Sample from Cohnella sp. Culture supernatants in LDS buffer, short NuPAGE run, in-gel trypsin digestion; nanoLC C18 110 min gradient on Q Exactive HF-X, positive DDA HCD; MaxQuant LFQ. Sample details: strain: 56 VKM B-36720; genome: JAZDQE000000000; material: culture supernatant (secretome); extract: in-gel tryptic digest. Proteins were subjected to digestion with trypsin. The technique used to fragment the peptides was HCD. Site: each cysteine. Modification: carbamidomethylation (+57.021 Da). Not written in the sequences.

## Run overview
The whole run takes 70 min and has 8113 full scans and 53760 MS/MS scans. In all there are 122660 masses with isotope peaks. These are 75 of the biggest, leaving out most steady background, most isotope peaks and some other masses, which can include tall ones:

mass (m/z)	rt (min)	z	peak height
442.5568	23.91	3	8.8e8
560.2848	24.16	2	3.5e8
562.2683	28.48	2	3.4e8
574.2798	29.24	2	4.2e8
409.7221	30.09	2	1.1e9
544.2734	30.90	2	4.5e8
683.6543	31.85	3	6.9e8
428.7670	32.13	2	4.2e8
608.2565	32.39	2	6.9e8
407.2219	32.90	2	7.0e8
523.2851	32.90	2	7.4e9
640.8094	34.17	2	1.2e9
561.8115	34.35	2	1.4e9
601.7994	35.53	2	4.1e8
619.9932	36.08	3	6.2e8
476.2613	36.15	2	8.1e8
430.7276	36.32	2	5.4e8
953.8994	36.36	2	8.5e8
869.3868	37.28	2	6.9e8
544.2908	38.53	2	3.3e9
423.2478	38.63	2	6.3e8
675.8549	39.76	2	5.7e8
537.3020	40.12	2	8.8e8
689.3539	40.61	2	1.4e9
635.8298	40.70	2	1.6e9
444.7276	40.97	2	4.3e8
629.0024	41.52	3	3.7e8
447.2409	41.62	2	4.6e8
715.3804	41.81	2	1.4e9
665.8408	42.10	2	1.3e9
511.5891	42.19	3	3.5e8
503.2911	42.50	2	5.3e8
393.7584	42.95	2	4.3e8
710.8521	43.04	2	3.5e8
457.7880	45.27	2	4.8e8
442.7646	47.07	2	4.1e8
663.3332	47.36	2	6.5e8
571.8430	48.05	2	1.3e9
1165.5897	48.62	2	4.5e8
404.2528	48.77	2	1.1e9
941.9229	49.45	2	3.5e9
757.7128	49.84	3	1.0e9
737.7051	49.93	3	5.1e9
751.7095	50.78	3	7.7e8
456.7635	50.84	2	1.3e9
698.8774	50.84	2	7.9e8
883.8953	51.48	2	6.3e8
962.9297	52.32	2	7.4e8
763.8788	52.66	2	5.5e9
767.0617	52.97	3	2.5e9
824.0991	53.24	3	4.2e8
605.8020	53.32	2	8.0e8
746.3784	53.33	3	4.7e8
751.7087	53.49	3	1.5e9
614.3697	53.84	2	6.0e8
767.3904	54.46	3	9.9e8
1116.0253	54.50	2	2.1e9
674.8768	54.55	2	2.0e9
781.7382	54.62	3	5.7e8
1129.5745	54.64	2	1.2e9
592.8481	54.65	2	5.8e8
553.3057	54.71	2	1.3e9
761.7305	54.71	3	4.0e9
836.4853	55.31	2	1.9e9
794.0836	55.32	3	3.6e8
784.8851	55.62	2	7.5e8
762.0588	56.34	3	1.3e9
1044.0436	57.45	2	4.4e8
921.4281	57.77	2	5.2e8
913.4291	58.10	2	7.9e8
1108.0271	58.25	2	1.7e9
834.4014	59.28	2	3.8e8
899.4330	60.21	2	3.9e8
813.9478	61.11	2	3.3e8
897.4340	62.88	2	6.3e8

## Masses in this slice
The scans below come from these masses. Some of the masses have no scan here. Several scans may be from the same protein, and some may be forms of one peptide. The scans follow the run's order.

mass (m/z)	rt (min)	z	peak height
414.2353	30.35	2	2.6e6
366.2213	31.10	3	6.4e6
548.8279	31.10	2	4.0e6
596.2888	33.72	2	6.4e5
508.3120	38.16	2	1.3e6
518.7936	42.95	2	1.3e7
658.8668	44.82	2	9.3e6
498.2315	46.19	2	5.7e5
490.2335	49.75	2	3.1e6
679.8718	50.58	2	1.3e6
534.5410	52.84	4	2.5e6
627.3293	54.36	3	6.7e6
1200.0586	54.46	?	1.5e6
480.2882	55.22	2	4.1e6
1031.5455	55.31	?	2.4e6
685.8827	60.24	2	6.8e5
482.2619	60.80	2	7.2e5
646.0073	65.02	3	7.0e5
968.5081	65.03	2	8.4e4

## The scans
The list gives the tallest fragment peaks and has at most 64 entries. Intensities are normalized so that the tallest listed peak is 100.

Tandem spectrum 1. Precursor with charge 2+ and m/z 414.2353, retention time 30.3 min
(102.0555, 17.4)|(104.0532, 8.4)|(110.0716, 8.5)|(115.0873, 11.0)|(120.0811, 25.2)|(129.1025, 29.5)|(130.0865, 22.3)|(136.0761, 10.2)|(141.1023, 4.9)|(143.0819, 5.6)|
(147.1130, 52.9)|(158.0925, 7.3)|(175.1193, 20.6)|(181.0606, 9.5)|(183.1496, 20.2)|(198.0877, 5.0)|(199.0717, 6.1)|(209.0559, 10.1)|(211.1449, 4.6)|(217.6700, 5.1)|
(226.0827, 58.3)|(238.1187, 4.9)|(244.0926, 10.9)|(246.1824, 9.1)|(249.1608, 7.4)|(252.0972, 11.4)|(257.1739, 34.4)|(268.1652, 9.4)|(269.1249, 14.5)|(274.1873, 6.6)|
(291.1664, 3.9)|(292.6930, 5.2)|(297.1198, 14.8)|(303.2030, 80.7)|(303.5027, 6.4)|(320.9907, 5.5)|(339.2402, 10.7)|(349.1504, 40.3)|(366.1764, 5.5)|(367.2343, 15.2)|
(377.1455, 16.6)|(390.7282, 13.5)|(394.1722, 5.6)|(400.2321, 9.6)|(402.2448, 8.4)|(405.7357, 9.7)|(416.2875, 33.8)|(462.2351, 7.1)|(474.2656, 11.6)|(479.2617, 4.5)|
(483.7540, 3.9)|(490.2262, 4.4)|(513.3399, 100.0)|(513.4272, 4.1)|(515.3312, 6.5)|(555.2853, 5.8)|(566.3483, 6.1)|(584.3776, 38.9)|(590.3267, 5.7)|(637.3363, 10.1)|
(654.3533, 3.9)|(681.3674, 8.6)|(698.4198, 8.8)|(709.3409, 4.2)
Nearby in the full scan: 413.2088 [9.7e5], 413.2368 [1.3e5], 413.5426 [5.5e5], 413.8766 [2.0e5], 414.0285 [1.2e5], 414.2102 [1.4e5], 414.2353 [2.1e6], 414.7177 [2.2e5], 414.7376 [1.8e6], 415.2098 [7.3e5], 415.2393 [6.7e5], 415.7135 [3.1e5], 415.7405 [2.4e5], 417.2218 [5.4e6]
Best candidate: ENAPIGVK
Confidence: high
From: Large ribosomal subunit protein uL5 (rplE, A0ABT6T991, Cohnella hashimotonis)
Interpreted peaks:
* 102.06 = a1
* 129.10 = y1-18
* 130.09 = y1-17
* 147.11 = y1
* 183.15 = int. PI-28
* 211.14 = int. PI
* 226.08 = b2-18
* 244.09 = b2
* 246.18 = y2
* 257.17 = y5^2
* 268.17 = int. PIG
* 292.69 = y6^2
* 297.12 = b3-18
* 303.20 = y3
* 367.23 = int. PIGV
* 394.17 = b4-18
* 416.29 = y4
* 513.34 = y5
* 584.38 = y6
* 698.42 = y7

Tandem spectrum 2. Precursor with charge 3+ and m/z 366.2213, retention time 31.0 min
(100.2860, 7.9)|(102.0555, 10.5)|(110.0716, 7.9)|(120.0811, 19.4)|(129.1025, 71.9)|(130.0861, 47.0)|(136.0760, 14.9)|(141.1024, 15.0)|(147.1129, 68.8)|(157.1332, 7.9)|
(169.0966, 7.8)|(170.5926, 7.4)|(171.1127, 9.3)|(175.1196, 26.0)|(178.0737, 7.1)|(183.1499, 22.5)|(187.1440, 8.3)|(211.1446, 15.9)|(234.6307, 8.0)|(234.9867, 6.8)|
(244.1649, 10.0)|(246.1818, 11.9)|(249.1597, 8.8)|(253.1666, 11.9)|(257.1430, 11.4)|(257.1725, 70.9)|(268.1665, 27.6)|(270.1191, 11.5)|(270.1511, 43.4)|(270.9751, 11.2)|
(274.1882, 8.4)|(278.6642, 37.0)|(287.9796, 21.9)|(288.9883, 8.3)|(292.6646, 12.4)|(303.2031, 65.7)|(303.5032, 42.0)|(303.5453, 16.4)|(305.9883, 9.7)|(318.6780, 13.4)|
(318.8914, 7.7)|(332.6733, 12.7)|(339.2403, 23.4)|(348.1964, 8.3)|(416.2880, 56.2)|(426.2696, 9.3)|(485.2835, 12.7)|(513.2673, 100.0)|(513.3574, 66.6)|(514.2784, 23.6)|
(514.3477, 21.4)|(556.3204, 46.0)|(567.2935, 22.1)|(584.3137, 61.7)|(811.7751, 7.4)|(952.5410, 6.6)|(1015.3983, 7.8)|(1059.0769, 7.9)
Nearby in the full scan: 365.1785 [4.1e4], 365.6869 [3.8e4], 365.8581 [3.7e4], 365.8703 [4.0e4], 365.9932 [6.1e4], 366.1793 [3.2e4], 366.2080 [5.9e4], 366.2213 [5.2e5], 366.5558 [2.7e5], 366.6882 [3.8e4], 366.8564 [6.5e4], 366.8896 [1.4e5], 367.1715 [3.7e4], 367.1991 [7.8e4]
Relative to scan 1, the neutral mass is about 269.19 Da heavier. The peaks in common include scan 1's y1, y2, y3, y4 and y5^2.
Best candidate: LRENAPIGVK
Confidence: high
From: Large ribosomal subunit protein uL5 (rplE, A0ABT6T991, Cohnella hashimotonis)
Interpreted peaks:
* 102.06 = imm(E)
* 129.10 = y1-18
* 130.09 = y1-17
* 147.11 = y1
* 246.18 = y2
* 253.17 = b2-17
* 257.14 = b4^2
* 257.17 = y5^2
* 268.17 = int. PIG
* 292.66 = b5^2
* 303.20 = y3
* 332.67 = b6-17^2
* 416.29 = y4
* 556.32 = a5
* 567.29 = b5-17
* 584.31 = b5

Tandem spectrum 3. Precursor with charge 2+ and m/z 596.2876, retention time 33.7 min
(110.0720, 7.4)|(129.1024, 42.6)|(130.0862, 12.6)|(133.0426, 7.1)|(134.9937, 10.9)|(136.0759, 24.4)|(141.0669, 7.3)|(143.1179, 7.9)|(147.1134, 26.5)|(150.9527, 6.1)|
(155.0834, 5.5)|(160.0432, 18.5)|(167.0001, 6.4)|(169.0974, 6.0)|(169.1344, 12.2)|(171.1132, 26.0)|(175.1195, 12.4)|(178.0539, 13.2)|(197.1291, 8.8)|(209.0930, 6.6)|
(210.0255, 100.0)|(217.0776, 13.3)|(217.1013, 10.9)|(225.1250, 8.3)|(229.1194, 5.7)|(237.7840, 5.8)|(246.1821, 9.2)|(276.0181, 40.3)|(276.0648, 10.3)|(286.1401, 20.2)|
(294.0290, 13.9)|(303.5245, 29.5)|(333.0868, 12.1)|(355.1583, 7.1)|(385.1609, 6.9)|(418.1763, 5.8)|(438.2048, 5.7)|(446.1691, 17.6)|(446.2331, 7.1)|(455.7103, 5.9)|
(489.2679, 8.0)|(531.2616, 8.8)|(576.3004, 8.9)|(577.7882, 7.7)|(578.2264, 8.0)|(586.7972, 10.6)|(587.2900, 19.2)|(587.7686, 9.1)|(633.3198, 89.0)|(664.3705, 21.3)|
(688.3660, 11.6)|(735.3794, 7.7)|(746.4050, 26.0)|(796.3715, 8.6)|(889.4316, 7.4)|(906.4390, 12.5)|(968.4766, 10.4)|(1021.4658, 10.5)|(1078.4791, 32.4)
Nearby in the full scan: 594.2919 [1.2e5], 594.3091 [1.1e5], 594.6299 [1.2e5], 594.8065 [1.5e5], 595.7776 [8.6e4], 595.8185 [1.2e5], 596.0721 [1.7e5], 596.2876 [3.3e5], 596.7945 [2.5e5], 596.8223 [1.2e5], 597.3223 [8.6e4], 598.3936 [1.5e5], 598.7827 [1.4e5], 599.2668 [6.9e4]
Best candidate: LGDCIGSGGEVK
Confidence: high
From: S4 domain-containing protein YaaA (yaaA, A0ABT6TRI2, Cohnella hashimotonis)
Interpreted peaks:
* 129.10 = y1-18
* 130.09 = y1-17
* 133.04 = imm(C(cam))
* 143.12 = a2
* 147.11 = y1
* 171.11 = b2
* 246.18 = y2
* 286.14 = b3
* 333.09 = int. GDC
* 418.18 = a4
* 446.17 = b4
* 489.27 = y5
* 576.30 = y6
* 633.32 = y7
* 746.41 = y8
* 906.44 = y9
* 1021.47 = y10
* 1078.48 = y11

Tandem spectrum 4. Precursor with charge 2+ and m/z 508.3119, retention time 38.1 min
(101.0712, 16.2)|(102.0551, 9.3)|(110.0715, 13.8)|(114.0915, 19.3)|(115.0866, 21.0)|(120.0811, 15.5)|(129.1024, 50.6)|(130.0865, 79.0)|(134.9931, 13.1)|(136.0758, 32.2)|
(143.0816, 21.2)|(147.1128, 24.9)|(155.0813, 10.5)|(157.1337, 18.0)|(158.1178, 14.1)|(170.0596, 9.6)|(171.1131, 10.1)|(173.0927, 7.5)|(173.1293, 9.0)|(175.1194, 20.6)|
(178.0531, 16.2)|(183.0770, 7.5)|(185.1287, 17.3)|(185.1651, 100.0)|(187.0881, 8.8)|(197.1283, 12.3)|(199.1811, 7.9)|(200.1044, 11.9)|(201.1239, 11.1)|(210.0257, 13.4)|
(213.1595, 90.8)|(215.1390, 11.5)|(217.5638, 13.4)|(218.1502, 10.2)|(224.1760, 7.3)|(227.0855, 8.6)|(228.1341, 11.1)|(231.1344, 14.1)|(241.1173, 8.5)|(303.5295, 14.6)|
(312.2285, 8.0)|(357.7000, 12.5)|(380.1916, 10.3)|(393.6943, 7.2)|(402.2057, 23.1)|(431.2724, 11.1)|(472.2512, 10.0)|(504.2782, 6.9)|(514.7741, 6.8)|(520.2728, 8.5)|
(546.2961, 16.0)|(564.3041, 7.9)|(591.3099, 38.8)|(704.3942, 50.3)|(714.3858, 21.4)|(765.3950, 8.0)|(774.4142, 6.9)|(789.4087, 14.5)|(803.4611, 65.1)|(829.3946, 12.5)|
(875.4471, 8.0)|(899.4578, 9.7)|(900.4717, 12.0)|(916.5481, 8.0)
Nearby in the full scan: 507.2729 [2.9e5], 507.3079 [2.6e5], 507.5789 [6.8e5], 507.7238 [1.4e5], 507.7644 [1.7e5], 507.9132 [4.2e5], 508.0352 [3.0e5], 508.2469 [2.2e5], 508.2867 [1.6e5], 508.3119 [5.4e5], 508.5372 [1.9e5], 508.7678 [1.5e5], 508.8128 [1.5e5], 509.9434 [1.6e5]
Best candidate: VLVIANTASK
Confidence: high
From: Glutathione peroxidase (KB449_10580, A0ABT6TEZ1, Cohnella hashimotonis)
Interpreted peaks:
* 129.10 = y1-18
* 130.09 = y1-17
* 147.11 = y1
* 185.17 = a2
* 213.16 = b2
* 312.23 = b3
* 520.27 = y5
* 591.31 = y6
* 704.39 = y7
* 803.46 = y8
* 916.55 = y9

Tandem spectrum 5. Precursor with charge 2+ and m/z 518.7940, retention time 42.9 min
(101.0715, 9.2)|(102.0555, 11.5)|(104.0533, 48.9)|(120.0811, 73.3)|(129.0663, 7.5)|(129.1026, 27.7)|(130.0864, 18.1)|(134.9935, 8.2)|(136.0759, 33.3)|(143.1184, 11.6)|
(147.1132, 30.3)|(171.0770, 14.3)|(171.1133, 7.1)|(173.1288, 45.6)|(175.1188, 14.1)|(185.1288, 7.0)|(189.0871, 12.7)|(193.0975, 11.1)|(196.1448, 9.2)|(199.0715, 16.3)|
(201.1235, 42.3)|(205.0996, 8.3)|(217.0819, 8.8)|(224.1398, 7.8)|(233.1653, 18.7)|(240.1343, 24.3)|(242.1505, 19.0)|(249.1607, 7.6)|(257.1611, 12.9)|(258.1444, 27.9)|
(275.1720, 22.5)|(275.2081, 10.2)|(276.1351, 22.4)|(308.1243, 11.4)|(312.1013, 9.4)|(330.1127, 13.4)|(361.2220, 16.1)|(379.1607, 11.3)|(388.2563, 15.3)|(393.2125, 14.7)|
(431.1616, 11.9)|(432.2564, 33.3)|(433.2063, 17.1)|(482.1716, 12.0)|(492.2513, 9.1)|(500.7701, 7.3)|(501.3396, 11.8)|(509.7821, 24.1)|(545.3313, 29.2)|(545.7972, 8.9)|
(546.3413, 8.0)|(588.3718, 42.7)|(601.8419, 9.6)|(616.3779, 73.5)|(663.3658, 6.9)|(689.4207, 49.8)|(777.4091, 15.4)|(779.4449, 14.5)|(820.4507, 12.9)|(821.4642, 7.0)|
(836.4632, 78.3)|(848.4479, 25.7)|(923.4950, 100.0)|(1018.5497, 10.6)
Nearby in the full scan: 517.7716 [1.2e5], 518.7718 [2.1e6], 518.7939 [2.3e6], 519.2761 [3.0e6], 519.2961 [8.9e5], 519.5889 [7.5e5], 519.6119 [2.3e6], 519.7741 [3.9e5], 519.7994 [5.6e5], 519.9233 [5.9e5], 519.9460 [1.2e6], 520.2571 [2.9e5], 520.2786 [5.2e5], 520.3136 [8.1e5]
Best candidate: ISGYALASVR
Confidence: high
From: S-layer homology domain-containing protein (KB449_33720, A0ABT6TTU1, Cohnella hashimotonis)
Interpreted peaks:
* 136.08 = imm(Y)
* 173.13 = a2
* 175.12 = y1
* 185.13 = int. AL
* 201.12 = b2
* 240.13 = b3-18
* 257.16 = y2-17
* 258.14 = b3
* 308.12 = int. SGY
* 361.22 = y3
* 379.16 = int. SGYA
* 432.26 = y4
* 492.25 = b5
* 509.78 = parent-18^2
* 616.38 = y6
* 779.44 = y7
* 836.46 = y8
* 923.50 = y9

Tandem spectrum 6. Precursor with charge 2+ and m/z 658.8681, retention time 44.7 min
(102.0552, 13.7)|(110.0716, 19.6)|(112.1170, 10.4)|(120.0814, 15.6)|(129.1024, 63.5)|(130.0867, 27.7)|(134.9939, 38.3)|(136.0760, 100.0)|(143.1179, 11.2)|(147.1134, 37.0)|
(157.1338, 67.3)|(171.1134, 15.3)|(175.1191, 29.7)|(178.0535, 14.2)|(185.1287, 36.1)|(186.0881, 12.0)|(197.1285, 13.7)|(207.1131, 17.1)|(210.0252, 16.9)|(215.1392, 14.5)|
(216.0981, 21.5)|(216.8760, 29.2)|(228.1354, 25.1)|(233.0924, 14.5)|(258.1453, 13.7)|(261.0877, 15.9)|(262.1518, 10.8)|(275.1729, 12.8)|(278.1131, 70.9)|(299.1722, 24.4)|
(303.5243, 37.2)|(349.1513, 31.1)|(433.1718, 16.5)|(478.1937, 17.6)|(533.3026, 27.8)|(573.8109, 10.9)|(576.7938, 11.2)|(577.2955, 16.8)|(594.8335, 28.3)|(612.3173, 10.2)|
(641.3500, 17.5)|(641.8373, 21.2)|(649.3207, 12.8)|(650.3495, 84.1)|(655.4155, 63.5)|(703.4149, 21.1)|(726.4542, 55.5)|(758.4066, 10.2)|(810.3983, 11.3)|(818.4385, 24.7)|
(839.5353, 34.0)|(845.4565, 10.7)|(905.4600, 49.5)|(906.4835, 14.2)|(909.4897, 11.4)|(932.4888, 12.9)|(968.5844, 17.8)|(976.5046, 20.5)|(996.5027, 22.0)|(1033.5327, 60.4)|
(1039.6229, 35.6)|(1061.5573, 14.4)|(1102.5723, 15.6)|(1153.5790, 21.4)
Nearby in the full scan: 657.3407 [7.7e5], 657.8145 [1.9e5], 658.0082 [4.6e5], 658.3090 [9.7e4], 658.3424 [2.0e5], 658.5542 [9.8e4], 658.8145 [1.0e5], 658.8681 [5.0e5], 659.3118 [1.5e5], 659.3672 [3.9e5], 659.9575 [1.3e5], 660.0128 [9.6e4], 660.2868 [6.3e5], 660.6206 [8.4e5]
Best candidate: YNAEIAPALVQK
Confidence: high
From: Large ribosomal subunit protein uL5 (rplE, A0ABT6T991, Cohnella hashimotonis)
Interpreted peaks:
* 102.06 = imm(E)
* 129.10 = y1-18
* 130.09 = y1-17
* 136.08 = imm(Y)
* 147.11 = y1
* 258.15 = y2-17
* 261.09 = b2-17
* 275.17 = y2
* 278.11 = b2
* 349.15 = b3
* 478.19 = b4
* 650.35 = parent-17^2
* 655.42 = y6
* 726.45 = y7
* 839.54 = y8
* 968.58 = y9
* 1039.62 = y10
* 1153.58 = b11-17

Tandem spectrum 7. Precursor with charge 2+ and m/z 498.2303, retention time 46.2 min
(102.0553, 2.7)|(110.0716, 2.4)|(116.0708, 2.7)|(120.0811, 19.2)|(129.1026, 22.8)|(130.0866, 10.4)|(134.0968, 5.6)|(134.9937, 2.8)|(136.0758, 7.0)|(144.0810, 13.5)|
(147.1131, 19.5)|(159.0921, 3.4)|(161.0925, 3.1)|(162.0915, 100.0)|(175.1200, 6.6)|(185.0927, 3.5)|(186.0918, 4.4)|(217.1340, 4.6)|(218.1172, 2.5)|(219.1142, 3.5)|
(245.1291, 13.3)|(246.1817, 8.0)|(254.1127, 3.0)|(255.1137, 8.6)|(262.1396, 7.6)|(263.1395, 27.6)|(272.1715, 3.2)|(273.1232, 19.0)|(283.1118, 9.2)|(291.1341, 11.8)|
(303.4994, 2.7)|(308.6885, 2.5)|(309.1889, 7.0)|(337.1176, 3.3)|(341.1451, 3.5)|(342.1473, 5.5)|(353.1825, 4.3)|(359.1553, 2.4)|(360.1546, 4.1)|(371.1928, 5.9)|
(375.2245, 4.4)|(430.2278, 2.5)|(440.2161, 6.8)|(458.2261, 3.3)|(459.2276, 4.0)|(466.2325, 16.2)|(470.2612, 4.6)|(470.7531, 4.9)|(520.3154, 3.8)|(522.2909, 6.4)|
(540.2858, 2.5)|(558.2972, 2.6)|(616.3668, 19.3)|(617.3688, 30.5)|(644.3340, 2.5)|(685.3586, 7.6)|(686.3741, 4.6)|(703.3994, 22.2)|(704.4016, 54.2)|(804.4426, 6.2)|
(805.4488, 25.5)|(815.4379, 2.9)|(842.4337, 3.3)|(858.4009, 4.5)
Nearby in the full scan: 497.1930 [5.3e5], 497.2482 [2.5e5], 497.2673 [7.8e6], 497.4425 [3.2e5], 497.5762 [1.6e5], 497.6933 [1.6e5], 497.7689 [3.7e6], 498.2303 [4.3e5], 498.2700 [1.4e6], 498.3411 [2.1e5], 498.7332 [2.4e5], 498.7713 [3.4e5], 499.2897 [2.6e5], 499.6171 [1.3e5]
Best candidate: M(ox)YYFLDK
Confidence: fairly high
From: Large ribosomal subunit protein uL5 (rplE, A0ABT6T991, Cohnella hashimotonis)
Interpreted peaks:
* 120.08 = imm(F)
* 129.10 = y1-18
* 130.09 = y1-17
* 136.08 = imm(Y)
* 147.11 = y1
* 262.14 = y2
* 283.11 = a2
* 375.22 = y3
* 466.23 = parent-64^2
* 522.29 = y4
* 685.36 = y5

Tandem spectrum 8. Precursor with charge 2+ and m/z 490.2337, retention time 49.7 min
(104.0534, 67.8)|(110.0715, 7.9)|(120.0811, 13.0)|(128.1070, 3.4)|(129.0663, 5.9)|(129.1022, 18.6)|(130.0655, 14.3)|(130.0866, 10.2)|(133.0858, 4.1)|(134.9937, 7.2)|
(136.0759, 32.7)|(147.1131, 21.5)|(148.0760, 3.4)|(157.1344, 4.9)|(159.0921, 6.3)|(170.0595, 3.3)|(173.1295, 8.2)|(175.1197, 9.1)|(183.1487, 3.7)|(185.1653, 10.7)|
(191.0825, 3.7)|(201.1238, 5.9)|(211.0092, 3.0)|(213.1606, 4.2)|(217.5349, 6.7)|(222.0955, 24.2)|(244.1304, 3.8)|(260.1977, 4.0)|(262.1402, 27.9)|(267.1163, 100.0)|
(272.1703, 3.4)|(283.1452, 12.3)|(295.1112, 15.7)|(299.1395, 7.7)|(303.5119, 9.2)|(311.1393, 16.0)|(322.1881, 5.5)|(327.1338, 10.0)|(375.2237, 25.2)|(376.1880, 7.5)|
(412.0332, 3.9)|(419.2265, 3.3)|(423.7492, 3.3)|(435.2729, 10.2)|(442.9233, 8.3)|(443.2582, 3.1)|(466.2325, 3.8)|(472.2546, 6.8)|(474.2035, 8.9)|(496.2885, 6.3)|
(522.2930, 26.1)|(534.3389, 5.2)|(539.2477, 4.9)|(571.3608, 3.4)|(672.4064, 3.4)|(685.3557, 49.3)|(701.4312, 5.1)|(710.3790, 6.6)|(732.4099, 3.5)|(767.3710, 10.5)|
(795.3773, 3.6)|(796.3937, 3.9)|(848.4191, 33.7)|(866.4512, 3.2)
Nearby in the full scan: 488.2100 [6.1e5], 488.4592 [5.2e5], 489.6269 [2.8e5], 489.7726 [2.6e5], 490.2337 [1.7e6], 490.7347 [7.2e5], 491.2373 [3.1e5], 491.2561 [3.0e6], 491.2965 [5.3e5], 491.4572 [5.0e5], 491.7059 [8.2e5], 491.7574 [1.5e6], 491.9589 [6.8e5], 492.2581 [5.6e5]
Compared with scan 7, the neutral mass is about 15.99 Da lighter. Shared peaks include that scan's y1, y2, y3, y4 and y5.
Best candidate: MYYFLDK
Confidence: high
From: Large ribosomal subunit protein uL5 (rplE, A0ABT6T991, Cohnella hashimotonis)
Interpreted peaks:
* 104.05 = imm(M)
* 120.08 = imm(F)
* 129.10 = y1-18
* 130.09 = y1-17
* 136.08 = imm(Y)
* 147.11 = y1
* 244.13 = y2-18
* 262.14 = y2
* 267.12 = a2
* 283.15 = int. YF-28
* 295.11 = b2
* 299.14 = int. YY-28
* 311.14 = int. YF
* 327.13 = int. YY
* 375.22 = y3
* 376.19 = int. FLD
* 474.20 = int. YYF
* 522.29 = y4
* 539.25 = int. YFLD
* 685.36 = y5
* 848.42 = y6

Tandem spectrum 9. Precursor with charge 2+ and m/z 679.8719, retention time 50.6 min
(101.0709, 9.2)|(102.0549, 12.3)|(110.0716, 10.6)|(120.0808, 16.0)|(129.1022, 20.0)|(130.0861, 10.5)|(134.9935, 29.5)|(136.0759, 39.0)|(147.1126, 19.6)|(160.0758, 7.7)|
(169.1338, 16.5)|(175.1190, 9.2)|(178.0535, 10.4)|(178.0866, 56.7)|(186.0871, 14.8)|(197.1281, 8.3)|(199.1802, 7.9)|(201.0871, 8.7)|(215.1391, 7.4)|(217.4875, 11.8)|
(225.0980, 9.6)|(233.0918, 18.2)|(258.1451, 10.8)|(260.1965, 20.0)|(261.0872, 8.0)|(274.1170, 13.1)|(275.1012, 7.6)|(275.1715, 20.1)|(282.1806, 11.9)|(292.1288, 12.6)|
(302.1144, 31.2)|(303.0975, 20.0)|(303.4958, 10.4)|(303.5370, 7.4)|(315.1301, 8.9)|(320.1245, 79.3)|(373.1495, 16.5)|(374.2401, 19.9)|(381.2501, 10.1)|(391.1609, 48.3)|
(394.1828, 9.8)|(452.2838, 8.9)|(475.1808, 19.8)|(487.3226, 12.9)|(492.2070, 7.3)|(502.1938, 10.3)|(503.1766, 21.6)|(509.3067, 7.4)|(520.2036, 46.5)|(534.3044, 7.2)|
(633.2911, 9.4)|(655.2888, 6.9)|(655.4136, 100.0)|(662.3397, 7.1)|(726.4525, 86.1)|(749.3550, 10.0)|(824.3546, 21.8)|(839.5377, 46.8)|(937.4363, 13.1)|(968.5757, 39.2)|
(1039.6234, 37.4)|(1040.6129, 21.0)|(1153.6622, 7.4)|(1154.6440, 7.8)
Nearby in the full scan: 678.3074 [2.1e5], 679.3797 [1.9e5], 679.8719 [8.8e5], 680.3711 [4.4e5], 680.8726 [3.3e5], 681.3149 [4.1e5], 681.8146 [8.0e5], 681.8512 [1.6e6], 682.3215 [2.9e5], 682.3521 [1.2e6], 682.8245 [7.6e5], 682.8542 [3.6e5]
Compared with scan 6, the neutral mass is about 42.01 Da heavier. Shared peaks include that scan's y1, y2, y6, y7, y8, y9 and y10. Moved by the same mass: scan 6's b2 to 320.12, b3 to 391.16, b4 to 520.20.
Best candidate: (ac)-YNAEIAPALVQK
Confidence: low
From: Large ribosomal subunit protein uL5 (rplE, A0ABT6T991, Cohnella hashimotonis), if the peptide is right
Interpreted peaks:
* 101.07 = imm(Q)
* 102.05 = imm(E)
* 129.10 = y1-18
* 130.09 = y1-17
* 136.08 = imm(Y)
* 147.11 = y1
* 178.09 = a1
* 186.09 = int. NA
* 201.09 = int. AE
* 258.15 = y2-17
* 275.17 = y2
* 282.18 = int. IAP
* 292.13 = a2
* 302.11 = b2-18
* 303.10 = b2-17
* 315.13 = int. NAE
* 320.12 = b2
* 373.15 = b3-18
* 374.24 = y3
* 381.25 = int. PALV
* 391.16 = b3
* 487.32 = y4
* 492.21 = a4
* 502.19 = b4-18
* 503.18 = b4-17
* 509.31 = int. PALVQ
* 520.20 = b4
* 633.29 = b5
* 655.41 = y6
* 726.45 = y7
* 839.54 = y8
* 968.58 = y9
* 1039.62 = y10
* 1153.66 = y11

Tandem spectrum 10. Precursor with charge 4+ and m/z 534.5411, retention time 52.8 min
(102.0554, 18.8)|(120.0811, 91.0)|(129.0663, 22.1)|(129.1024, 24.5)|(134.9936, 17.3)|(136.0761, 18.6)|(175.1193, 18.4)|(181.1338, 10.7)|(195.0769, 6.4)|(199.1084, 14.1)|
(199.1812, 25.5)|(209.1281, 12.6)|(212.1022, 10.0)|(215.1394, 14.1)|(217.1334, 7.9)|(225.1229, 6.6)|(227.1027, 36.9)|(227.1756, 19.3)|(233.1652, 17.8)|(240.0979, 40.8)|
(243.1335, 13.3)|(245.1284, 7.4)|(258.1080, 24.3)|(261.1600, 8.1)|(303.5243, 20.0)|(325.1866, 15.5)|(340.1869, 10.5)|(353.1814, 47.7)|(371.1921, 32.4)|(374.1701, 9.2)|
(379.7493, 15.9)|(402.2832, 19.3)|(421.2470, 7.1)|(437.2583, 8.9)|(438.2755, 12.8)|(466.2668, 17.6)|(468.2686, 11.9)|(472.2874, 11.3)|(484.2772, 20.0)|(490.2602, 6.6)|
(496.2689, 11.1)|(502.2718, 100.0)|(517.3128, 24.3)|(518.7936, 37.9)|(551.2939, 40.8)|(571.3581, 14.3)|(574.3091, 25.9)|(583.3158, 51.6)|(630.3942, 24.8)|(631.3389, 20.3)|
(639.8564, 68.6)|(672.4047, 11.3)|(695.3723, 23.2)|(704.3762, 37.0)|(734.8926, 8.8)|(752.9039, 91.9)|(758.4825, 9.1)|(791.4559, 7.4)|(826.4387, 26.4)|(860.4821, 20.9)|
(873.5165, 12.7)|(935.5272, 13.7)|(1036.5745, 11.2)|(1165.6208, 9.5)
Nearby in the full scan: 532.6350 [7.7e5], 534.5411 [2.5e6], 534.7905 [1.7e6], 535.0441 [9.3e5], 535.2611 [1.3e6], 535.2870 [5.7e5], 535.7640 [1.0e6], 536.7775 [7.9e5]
Best candidate: EQLIFPEIEYDKIDKVR
Confidence: high
From: Large ribosomal subunit protein uL5 (rplE, A0ABT6T991, Cohnella hashimotonis)
Interpreted peaks:
* 102.06 = a1
* 120.08 = imm(F)
* 136.08 = imm(Y)
* 175.12 = y1
* 199.11 = int. PE-28
* 199.18 = int. LI-28
* 215.14 = int. EI-28
* 217.13 = int. FP-28
* 225.12 = int. EI-18
* 227.10 = int. PE
* 227.18 = int. LI
* 233.17 = int. IF-28
* 240.10 = b2-18
* 243.13 = int. EI
* 245.13 = int. FP
* 258.11 = b2
* 261.16 = int. IF
* 340.19 = int. PEI
* 353.18 = b3-18
* 371.19 = b3
* 374.17 = int. FPE
* 379.75 = y6^2
* 402.28 = y3
* 437.26 = y7^2
* 466.27 = b4-18
* 484.28 = b4
* 502.27 = y12^3
* 517.31 = y4
* 518.79 = y8^2
* 551.29 = y13^3
* 574.31 = y9-18^2
* 583.32 = y9^2
* 630.39 = y5
* 631.34 = b5
* 639.86 = y10^2
* 695.37 = y11-18^2
* 704.38 = y11^2
* 752.90 = y12^2
* 758.48 = y6
* 826.44 = y13^2
* 873.52 = y7
* 1036.57 = y8
* 1165.62 = y9

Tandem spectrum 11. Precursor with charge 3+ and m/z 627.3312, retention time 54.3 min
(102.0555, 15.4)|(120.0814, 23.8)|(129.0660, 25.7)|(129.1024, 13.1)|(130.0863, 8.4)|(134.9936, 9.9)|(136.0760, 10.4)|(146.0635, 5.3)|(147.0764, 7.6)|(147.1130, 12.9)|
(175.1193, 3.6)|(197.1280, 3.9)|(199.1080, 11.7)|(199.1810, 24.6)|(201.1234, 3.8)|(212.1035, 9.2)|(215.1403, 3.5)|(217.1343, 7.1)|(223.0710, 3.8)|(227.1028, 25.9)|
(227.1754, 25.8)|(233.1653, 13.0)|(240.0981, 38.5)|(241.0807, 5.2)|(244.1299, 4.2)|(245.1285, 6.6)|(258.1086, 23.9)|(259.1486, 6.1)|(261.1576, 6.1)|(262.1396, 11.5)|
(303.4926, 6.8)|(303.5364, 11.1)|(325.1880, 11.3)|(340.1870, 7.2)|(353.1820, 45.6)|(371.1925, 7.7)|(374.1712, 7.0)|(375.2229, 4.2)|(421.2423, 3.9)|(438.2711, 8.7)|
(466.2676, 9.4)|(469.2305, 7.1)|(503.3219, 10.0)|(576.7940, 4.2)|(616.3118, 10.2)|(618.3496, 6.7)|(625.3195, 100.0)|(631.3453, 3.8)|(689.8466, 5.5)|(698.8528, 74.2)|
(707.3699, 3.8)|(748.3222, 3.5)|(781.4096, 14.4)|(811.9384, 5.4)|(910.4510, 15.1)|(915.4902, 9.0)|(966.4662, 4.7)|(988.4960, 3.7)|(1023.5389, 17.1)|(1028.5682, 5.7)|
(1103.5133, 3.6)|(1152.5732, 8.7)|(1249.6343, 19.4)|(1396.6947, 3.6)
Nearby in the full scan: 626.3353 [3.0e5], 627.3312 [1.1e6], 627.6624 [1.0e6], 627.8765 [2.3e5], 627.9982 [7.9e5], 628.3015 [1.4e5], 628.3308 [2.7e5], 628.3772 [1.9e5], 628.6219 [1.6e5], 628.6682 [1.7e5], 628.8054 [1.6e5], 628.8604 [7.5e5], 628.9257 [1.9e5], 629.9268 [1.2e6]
Compared with scan 10, this peptide measures about 255.16 Da lighter. The peaks in common include scan 10's b2, b3 and b5. Moved by the same mass: scan 10's y5 to 375.22 (y3 here), y6 to 503.32 (y4 here), y7 to 618.35 (y5 here), y8 to 781.41 (y6 here), y9 to 910.45 (y7 here).
Best candidate: EQLIFPEIEYDKIDK
Confidence: high
From: Large ribosomal subunit protein uL5 (rplE, A0ABT6T991, Cohnella hashimotonis)
Interpreted peaks:
* 102.06 = a1
* 120.08 = imm(F)
* 129.10 = y1-18
* 130.09 = y1-17
* 136.08 = imm(Y)
* 147.11 = y1
* 199.11 = int. PE-28
* 199.18 = int. LI-28
* 217.13 = int. FP-28
* 227.10 = int. PE
* 227.18 = int. LI
* 233.17 = int. IF-28
* 240.10 = b2-18
* 241.08 = b2-17
* 244.13 = y2-18
* 245.13 = int. FP
* 258.11 = b2
* 261.16 = int. IF
* 262.14 = y2
* 340.19 = int. PEI
* 353.18 = b3-18
* 371.19 = b3
* 374.17 = int. FPE
* 375.22 = y3
* 466.27 = b4-18
* 469.23 = int. PEIE
* 503.32 = y4
* 576.79 = y9^2
* 616.31 = y10-18^2
* 618.35 = y5
* 625.32 = y10^2
* 631.35 = b5
* 689.85 = y11-18^2
* 698.85 = y11^2
* 781.41 = y6
* 811.94 = y13^2
* 910.45 = y7
* 1023.54 = y8
* 1152.57 = y9
* 1249.63 = y10
* 1396.69 = y11

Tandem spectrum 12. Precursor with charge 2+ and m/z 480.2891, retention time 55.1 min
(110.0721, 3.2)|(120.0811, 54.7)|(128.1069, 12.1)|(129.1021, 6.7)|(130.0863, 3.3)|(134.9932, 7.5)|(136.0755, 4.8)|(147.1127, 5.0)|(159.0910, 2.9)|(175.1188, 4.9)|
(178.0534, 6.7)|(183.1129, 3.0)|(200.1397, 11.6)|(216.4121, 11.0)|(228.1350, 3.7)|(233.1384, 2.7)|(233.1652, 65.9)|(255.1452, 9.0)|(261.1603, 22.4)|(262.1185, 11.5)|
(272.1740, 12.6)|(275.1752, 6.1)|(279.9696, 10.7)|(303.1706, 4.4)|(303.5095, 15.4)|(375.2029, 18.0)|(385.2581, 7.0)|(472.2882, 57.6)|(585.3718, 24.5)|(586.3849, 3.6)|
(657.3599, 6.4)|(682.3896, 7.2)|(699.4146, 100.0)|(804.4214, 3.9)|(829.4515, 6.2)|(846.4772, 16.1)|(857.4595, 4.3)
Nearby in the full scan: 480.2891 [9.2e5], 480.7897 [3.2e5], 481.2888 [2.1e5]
Best candidate: LFNISLPR
Confidence: high
From: Large ribosomal subunit protein uL5 (rplE, A0ABT6T991, Cohnella hashimotonis)
Interpreted peaks:
* 120.08 = imm(F)
* 175.12 = y1
* 228.14 = y4-17^2
* 233.17 = a2
* 255.15 = y2-17
* 261.16 = b2
* 262.12 = int. FN
* 272.17 = y2
* 375.20 = b3
* 385.26 = y3
* 472.29 = y4
* 585.37 = y5
* 682.39 = y6-17
* 699.41 = y6
* 829.45 = y7-17
* 846.48 = y7

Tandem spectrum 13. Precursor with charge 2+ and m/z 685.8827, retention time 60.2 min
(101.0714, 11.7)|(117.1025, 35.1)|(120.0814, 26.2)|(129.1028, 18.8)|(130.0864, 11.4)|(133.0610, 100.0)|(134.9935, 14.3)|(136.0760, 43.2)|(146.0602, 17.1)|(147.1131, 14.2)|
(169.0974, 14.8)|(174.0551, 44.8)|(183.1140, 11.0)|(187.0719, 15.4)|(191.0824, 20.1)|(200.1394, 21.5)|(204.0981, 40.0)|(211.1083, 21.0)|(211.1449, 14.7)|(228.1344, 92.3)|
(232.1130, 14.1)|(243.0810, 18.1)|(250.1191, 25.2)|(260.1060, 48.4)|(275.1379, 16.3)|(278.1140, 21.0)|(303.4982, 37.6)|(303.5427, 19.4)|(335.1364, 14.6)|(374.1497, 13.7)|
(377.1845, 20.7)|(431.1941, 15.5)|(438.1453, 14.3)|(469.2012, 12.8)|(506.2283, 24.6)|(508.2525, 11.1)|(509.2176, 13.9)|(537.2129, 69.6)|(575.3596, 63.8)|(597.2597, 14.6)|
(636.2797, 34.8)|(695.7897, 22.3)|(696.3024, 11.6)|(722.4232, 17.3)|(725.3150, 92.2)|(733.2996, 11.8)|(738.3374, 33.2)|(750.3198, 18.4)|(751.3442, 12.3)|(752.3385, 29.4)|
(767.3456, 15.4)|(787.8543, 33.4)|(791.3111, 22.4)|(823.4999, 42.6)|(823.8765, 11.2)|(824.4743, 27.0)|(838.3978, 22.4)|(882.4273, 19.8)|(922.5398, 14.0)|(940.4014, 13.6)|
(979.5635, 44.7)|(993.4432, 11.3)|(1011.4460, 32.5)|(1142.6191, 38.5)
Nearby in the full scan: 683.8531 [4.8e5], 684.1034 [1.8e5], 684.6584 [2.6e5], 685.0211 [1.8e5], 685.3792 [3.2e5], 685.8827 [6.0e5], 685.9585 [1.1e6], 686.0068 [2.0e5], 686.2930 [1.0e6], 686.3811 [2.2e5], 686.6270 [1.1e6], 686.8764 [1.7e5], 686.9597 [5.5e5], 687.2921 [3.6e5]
Best candidate: INYGVTFPLFAK picked at isotope +1
Confidence: high
From: Glutathione peroxidase (KB449_10580, A0ABT6TEZ1, Cohnella hashimotonis)
Interpreted peaks:
* 120.08 = imm(F)
* 129.10 = y1-18
* 130.09 = y1-17
* 136.08 = imm(Y)
* 147.11 = y1
* 200.14 = a2
* 211.11 = b2-17
* 228.13 = b2
* 335.14 = int. NYG
* 431.19 = b4-17
* 575.36 = y5
* 722.42 = y6
* 922.54 = y8
* 979.56 = y9
* 1142.62 = y10

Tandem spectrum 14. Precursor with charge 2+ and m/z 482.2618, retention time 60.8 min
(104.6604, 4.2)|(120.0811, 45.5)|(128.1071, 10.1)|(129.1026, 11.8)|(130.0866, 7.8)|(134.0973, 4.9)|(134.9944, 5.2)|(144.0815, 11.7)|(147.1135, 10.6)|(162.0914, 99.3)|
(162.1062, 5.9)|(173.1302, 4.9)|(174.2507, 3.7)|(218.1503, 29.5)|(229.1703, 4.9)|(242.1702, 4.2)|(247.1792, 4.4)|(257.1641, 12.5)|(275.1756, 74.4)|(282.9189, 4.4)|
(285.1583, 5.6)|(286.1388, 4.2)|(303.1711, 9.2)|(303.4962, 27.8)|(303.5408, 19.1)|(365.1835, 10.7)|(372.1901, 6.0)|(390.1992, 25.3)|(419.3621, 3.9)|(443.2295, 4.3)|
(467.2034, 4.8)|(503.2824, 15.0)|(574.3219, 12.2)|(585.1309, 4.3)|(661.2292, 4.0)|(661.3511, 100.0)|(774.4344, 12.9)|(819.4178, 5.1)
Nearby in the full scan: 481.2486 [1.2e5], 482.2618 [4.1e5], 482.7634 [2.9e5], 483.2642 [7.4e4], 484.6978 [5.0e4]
Best candidate: (ac)-FLSAIGDAK
Confidence: fairly high
From: S-layer homology domain-containing protein (KB449_33720, A0ABT6TTU1, Cohnella hashimotonis)
Interpreted peaks:
* 120.08 = imm(F)
* 129.10 = y1-18
* 130.09 = y1-17
* 147.11 = y1
* 162.09 = a1
* 218.15 = y2
* 275.18 = a2
* 285.16 = b2-18
* 286.14 = int. IGD
* 303.17 = b2
* 372.19 = b3-18
* 390.20 = b3
* 443.23 = b4-18
* 503.28 = y5
* 574.32 = b5
* 661.35 = y7
* 774.43 = y8

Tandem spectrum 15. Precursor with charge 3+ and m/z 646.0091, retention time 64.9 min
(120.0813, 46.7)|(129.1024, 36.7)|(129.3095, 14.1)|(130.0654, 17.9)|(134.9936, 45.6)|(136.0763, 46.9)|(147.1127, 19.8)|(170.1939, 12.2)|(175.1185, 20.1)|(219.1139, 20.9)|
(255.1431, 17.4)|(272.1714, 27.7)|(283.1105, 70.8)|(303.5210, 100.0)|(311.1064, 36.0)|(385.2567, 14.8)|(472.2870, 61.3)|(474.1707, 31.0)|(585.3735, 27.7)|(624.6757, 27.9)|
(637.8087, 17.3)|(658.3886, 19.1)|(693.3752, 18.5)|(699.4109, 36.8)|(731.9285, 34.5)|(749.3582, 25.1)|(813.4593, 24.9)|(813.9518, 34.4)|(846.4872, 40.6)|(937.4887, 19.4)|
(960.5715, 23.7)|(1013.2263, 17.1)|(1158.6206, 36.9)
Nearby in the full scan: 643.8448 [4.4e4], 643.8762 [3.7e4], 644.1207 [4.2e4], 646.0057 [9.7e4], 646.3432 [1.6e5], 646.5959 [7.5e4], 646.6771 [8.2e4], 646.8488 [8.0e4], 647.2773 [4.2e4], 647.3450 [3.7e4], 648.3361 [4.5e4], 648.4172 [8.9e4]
Against scan 12, the neutral mass is about 976.44 Da heavier. Recurring here: that scan's y1, y2, y3, y4, y5, y6 and y7.
Best candidate: M(ox)YYFLDKLFNISLPR
Confidence: high
From: Large ribosomal subunit protein uL5 (rplE, A0ABT6T991, Cohnella hashimotonis)
Interpreted peaks:
* 120.08 = imm(F)
* 136.08 = imm(Y)
* 175.12 = y1
* 255.14 = y2-17
* 272.17 = y2
* 283.11 = a2
* 311.11 = b2
* 385.26 = y3
* 472.29 = y4
* 474.17 = b3
* 585.37 = y5
* 624.68 = parent-64^3
* 658.39 = y11^2
* 699.41 = y6
* 731.93 = y12^2
* 813.46 = y13^2
* 846.49 = y7

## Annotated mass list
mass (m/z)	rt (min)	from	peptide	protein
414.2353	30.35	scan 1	ENAPIGVK	rplE
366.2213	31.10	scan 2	LRENAPIGVK	rplE
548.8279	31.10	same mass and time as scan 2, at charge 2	LRENAPIGVK	rplE
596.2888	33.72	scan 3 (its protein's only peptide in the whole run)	LGDCIGSGGEVK	yaaA (rests on one peptide)
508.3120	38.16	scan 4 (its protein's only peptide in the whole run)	VLVIANTASK	Glutathione peroxidase (A0ABT6TEZ1) (rests on one peptide)
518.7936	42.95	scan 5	ISGYALASVR	S-layer homology domain-containing protein (A0ABT6TTU1)
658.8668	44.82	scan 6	YNAEIAPALVQK	rplE
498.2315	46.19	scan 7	M(ox)YYFLDK	rplE
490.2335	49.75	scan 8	MYYFLDK	rplE
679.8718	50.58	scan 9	(ac)-YNAEIAPALVQK (uncertain)	rplE, if the peptide is right
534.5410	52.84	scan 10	EQLIFPEIEYDKIDKVR	rplE
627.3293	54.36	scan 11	EQLIFPEIEYDKIDK	rplE
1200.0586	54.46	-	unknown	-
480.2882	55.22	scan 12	LFNISLPR	rplE
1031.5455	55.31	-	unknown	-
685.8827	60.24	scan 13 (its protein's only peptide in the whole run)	INYGVTFPLFAK picked at isotope +1	Glutathione peroxidase (A0ABT6TEZ1) (rests on one peptide)
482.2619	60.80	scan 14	(ac)-FLSAIGDAK	S-layer homology domain-containing protein (A0ABT6TTU1)
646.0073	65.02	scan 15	M(ox)YYFLDKLFNISLPR	rplE
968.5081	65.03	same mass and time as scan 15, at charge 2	M(ox)YYFLDKLFNISLPR	rplE

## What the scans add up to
- Scans 1, 2, 6, 7, 8, 10, 11, 12 and 15: 8 peptides of Large ribosomal subunit protein uL5 (rplE, A0ABT6T991, Cohnella hashimotonis). These scans cover residues 9-20, 80-89, 97-111 and 135-151 of its 180 residues. Scan 9 may belong here too.
- Scans 4 and 13: 2 peptides of Glutathione peroxidase (KB449_10580, A0ABT6TEZ1, Cohnella hashimotonis). These scans cover residues 25-34 and 83-94 of its 154 residues.
- Scans 5 and 14: 2 peptides of S-layer homology domain-containing protein (KB449_33720, A0ABT6TTU1, Cohnella hashimotonis). These scans cover residues 361-369 and 643-652 of its 694 residues.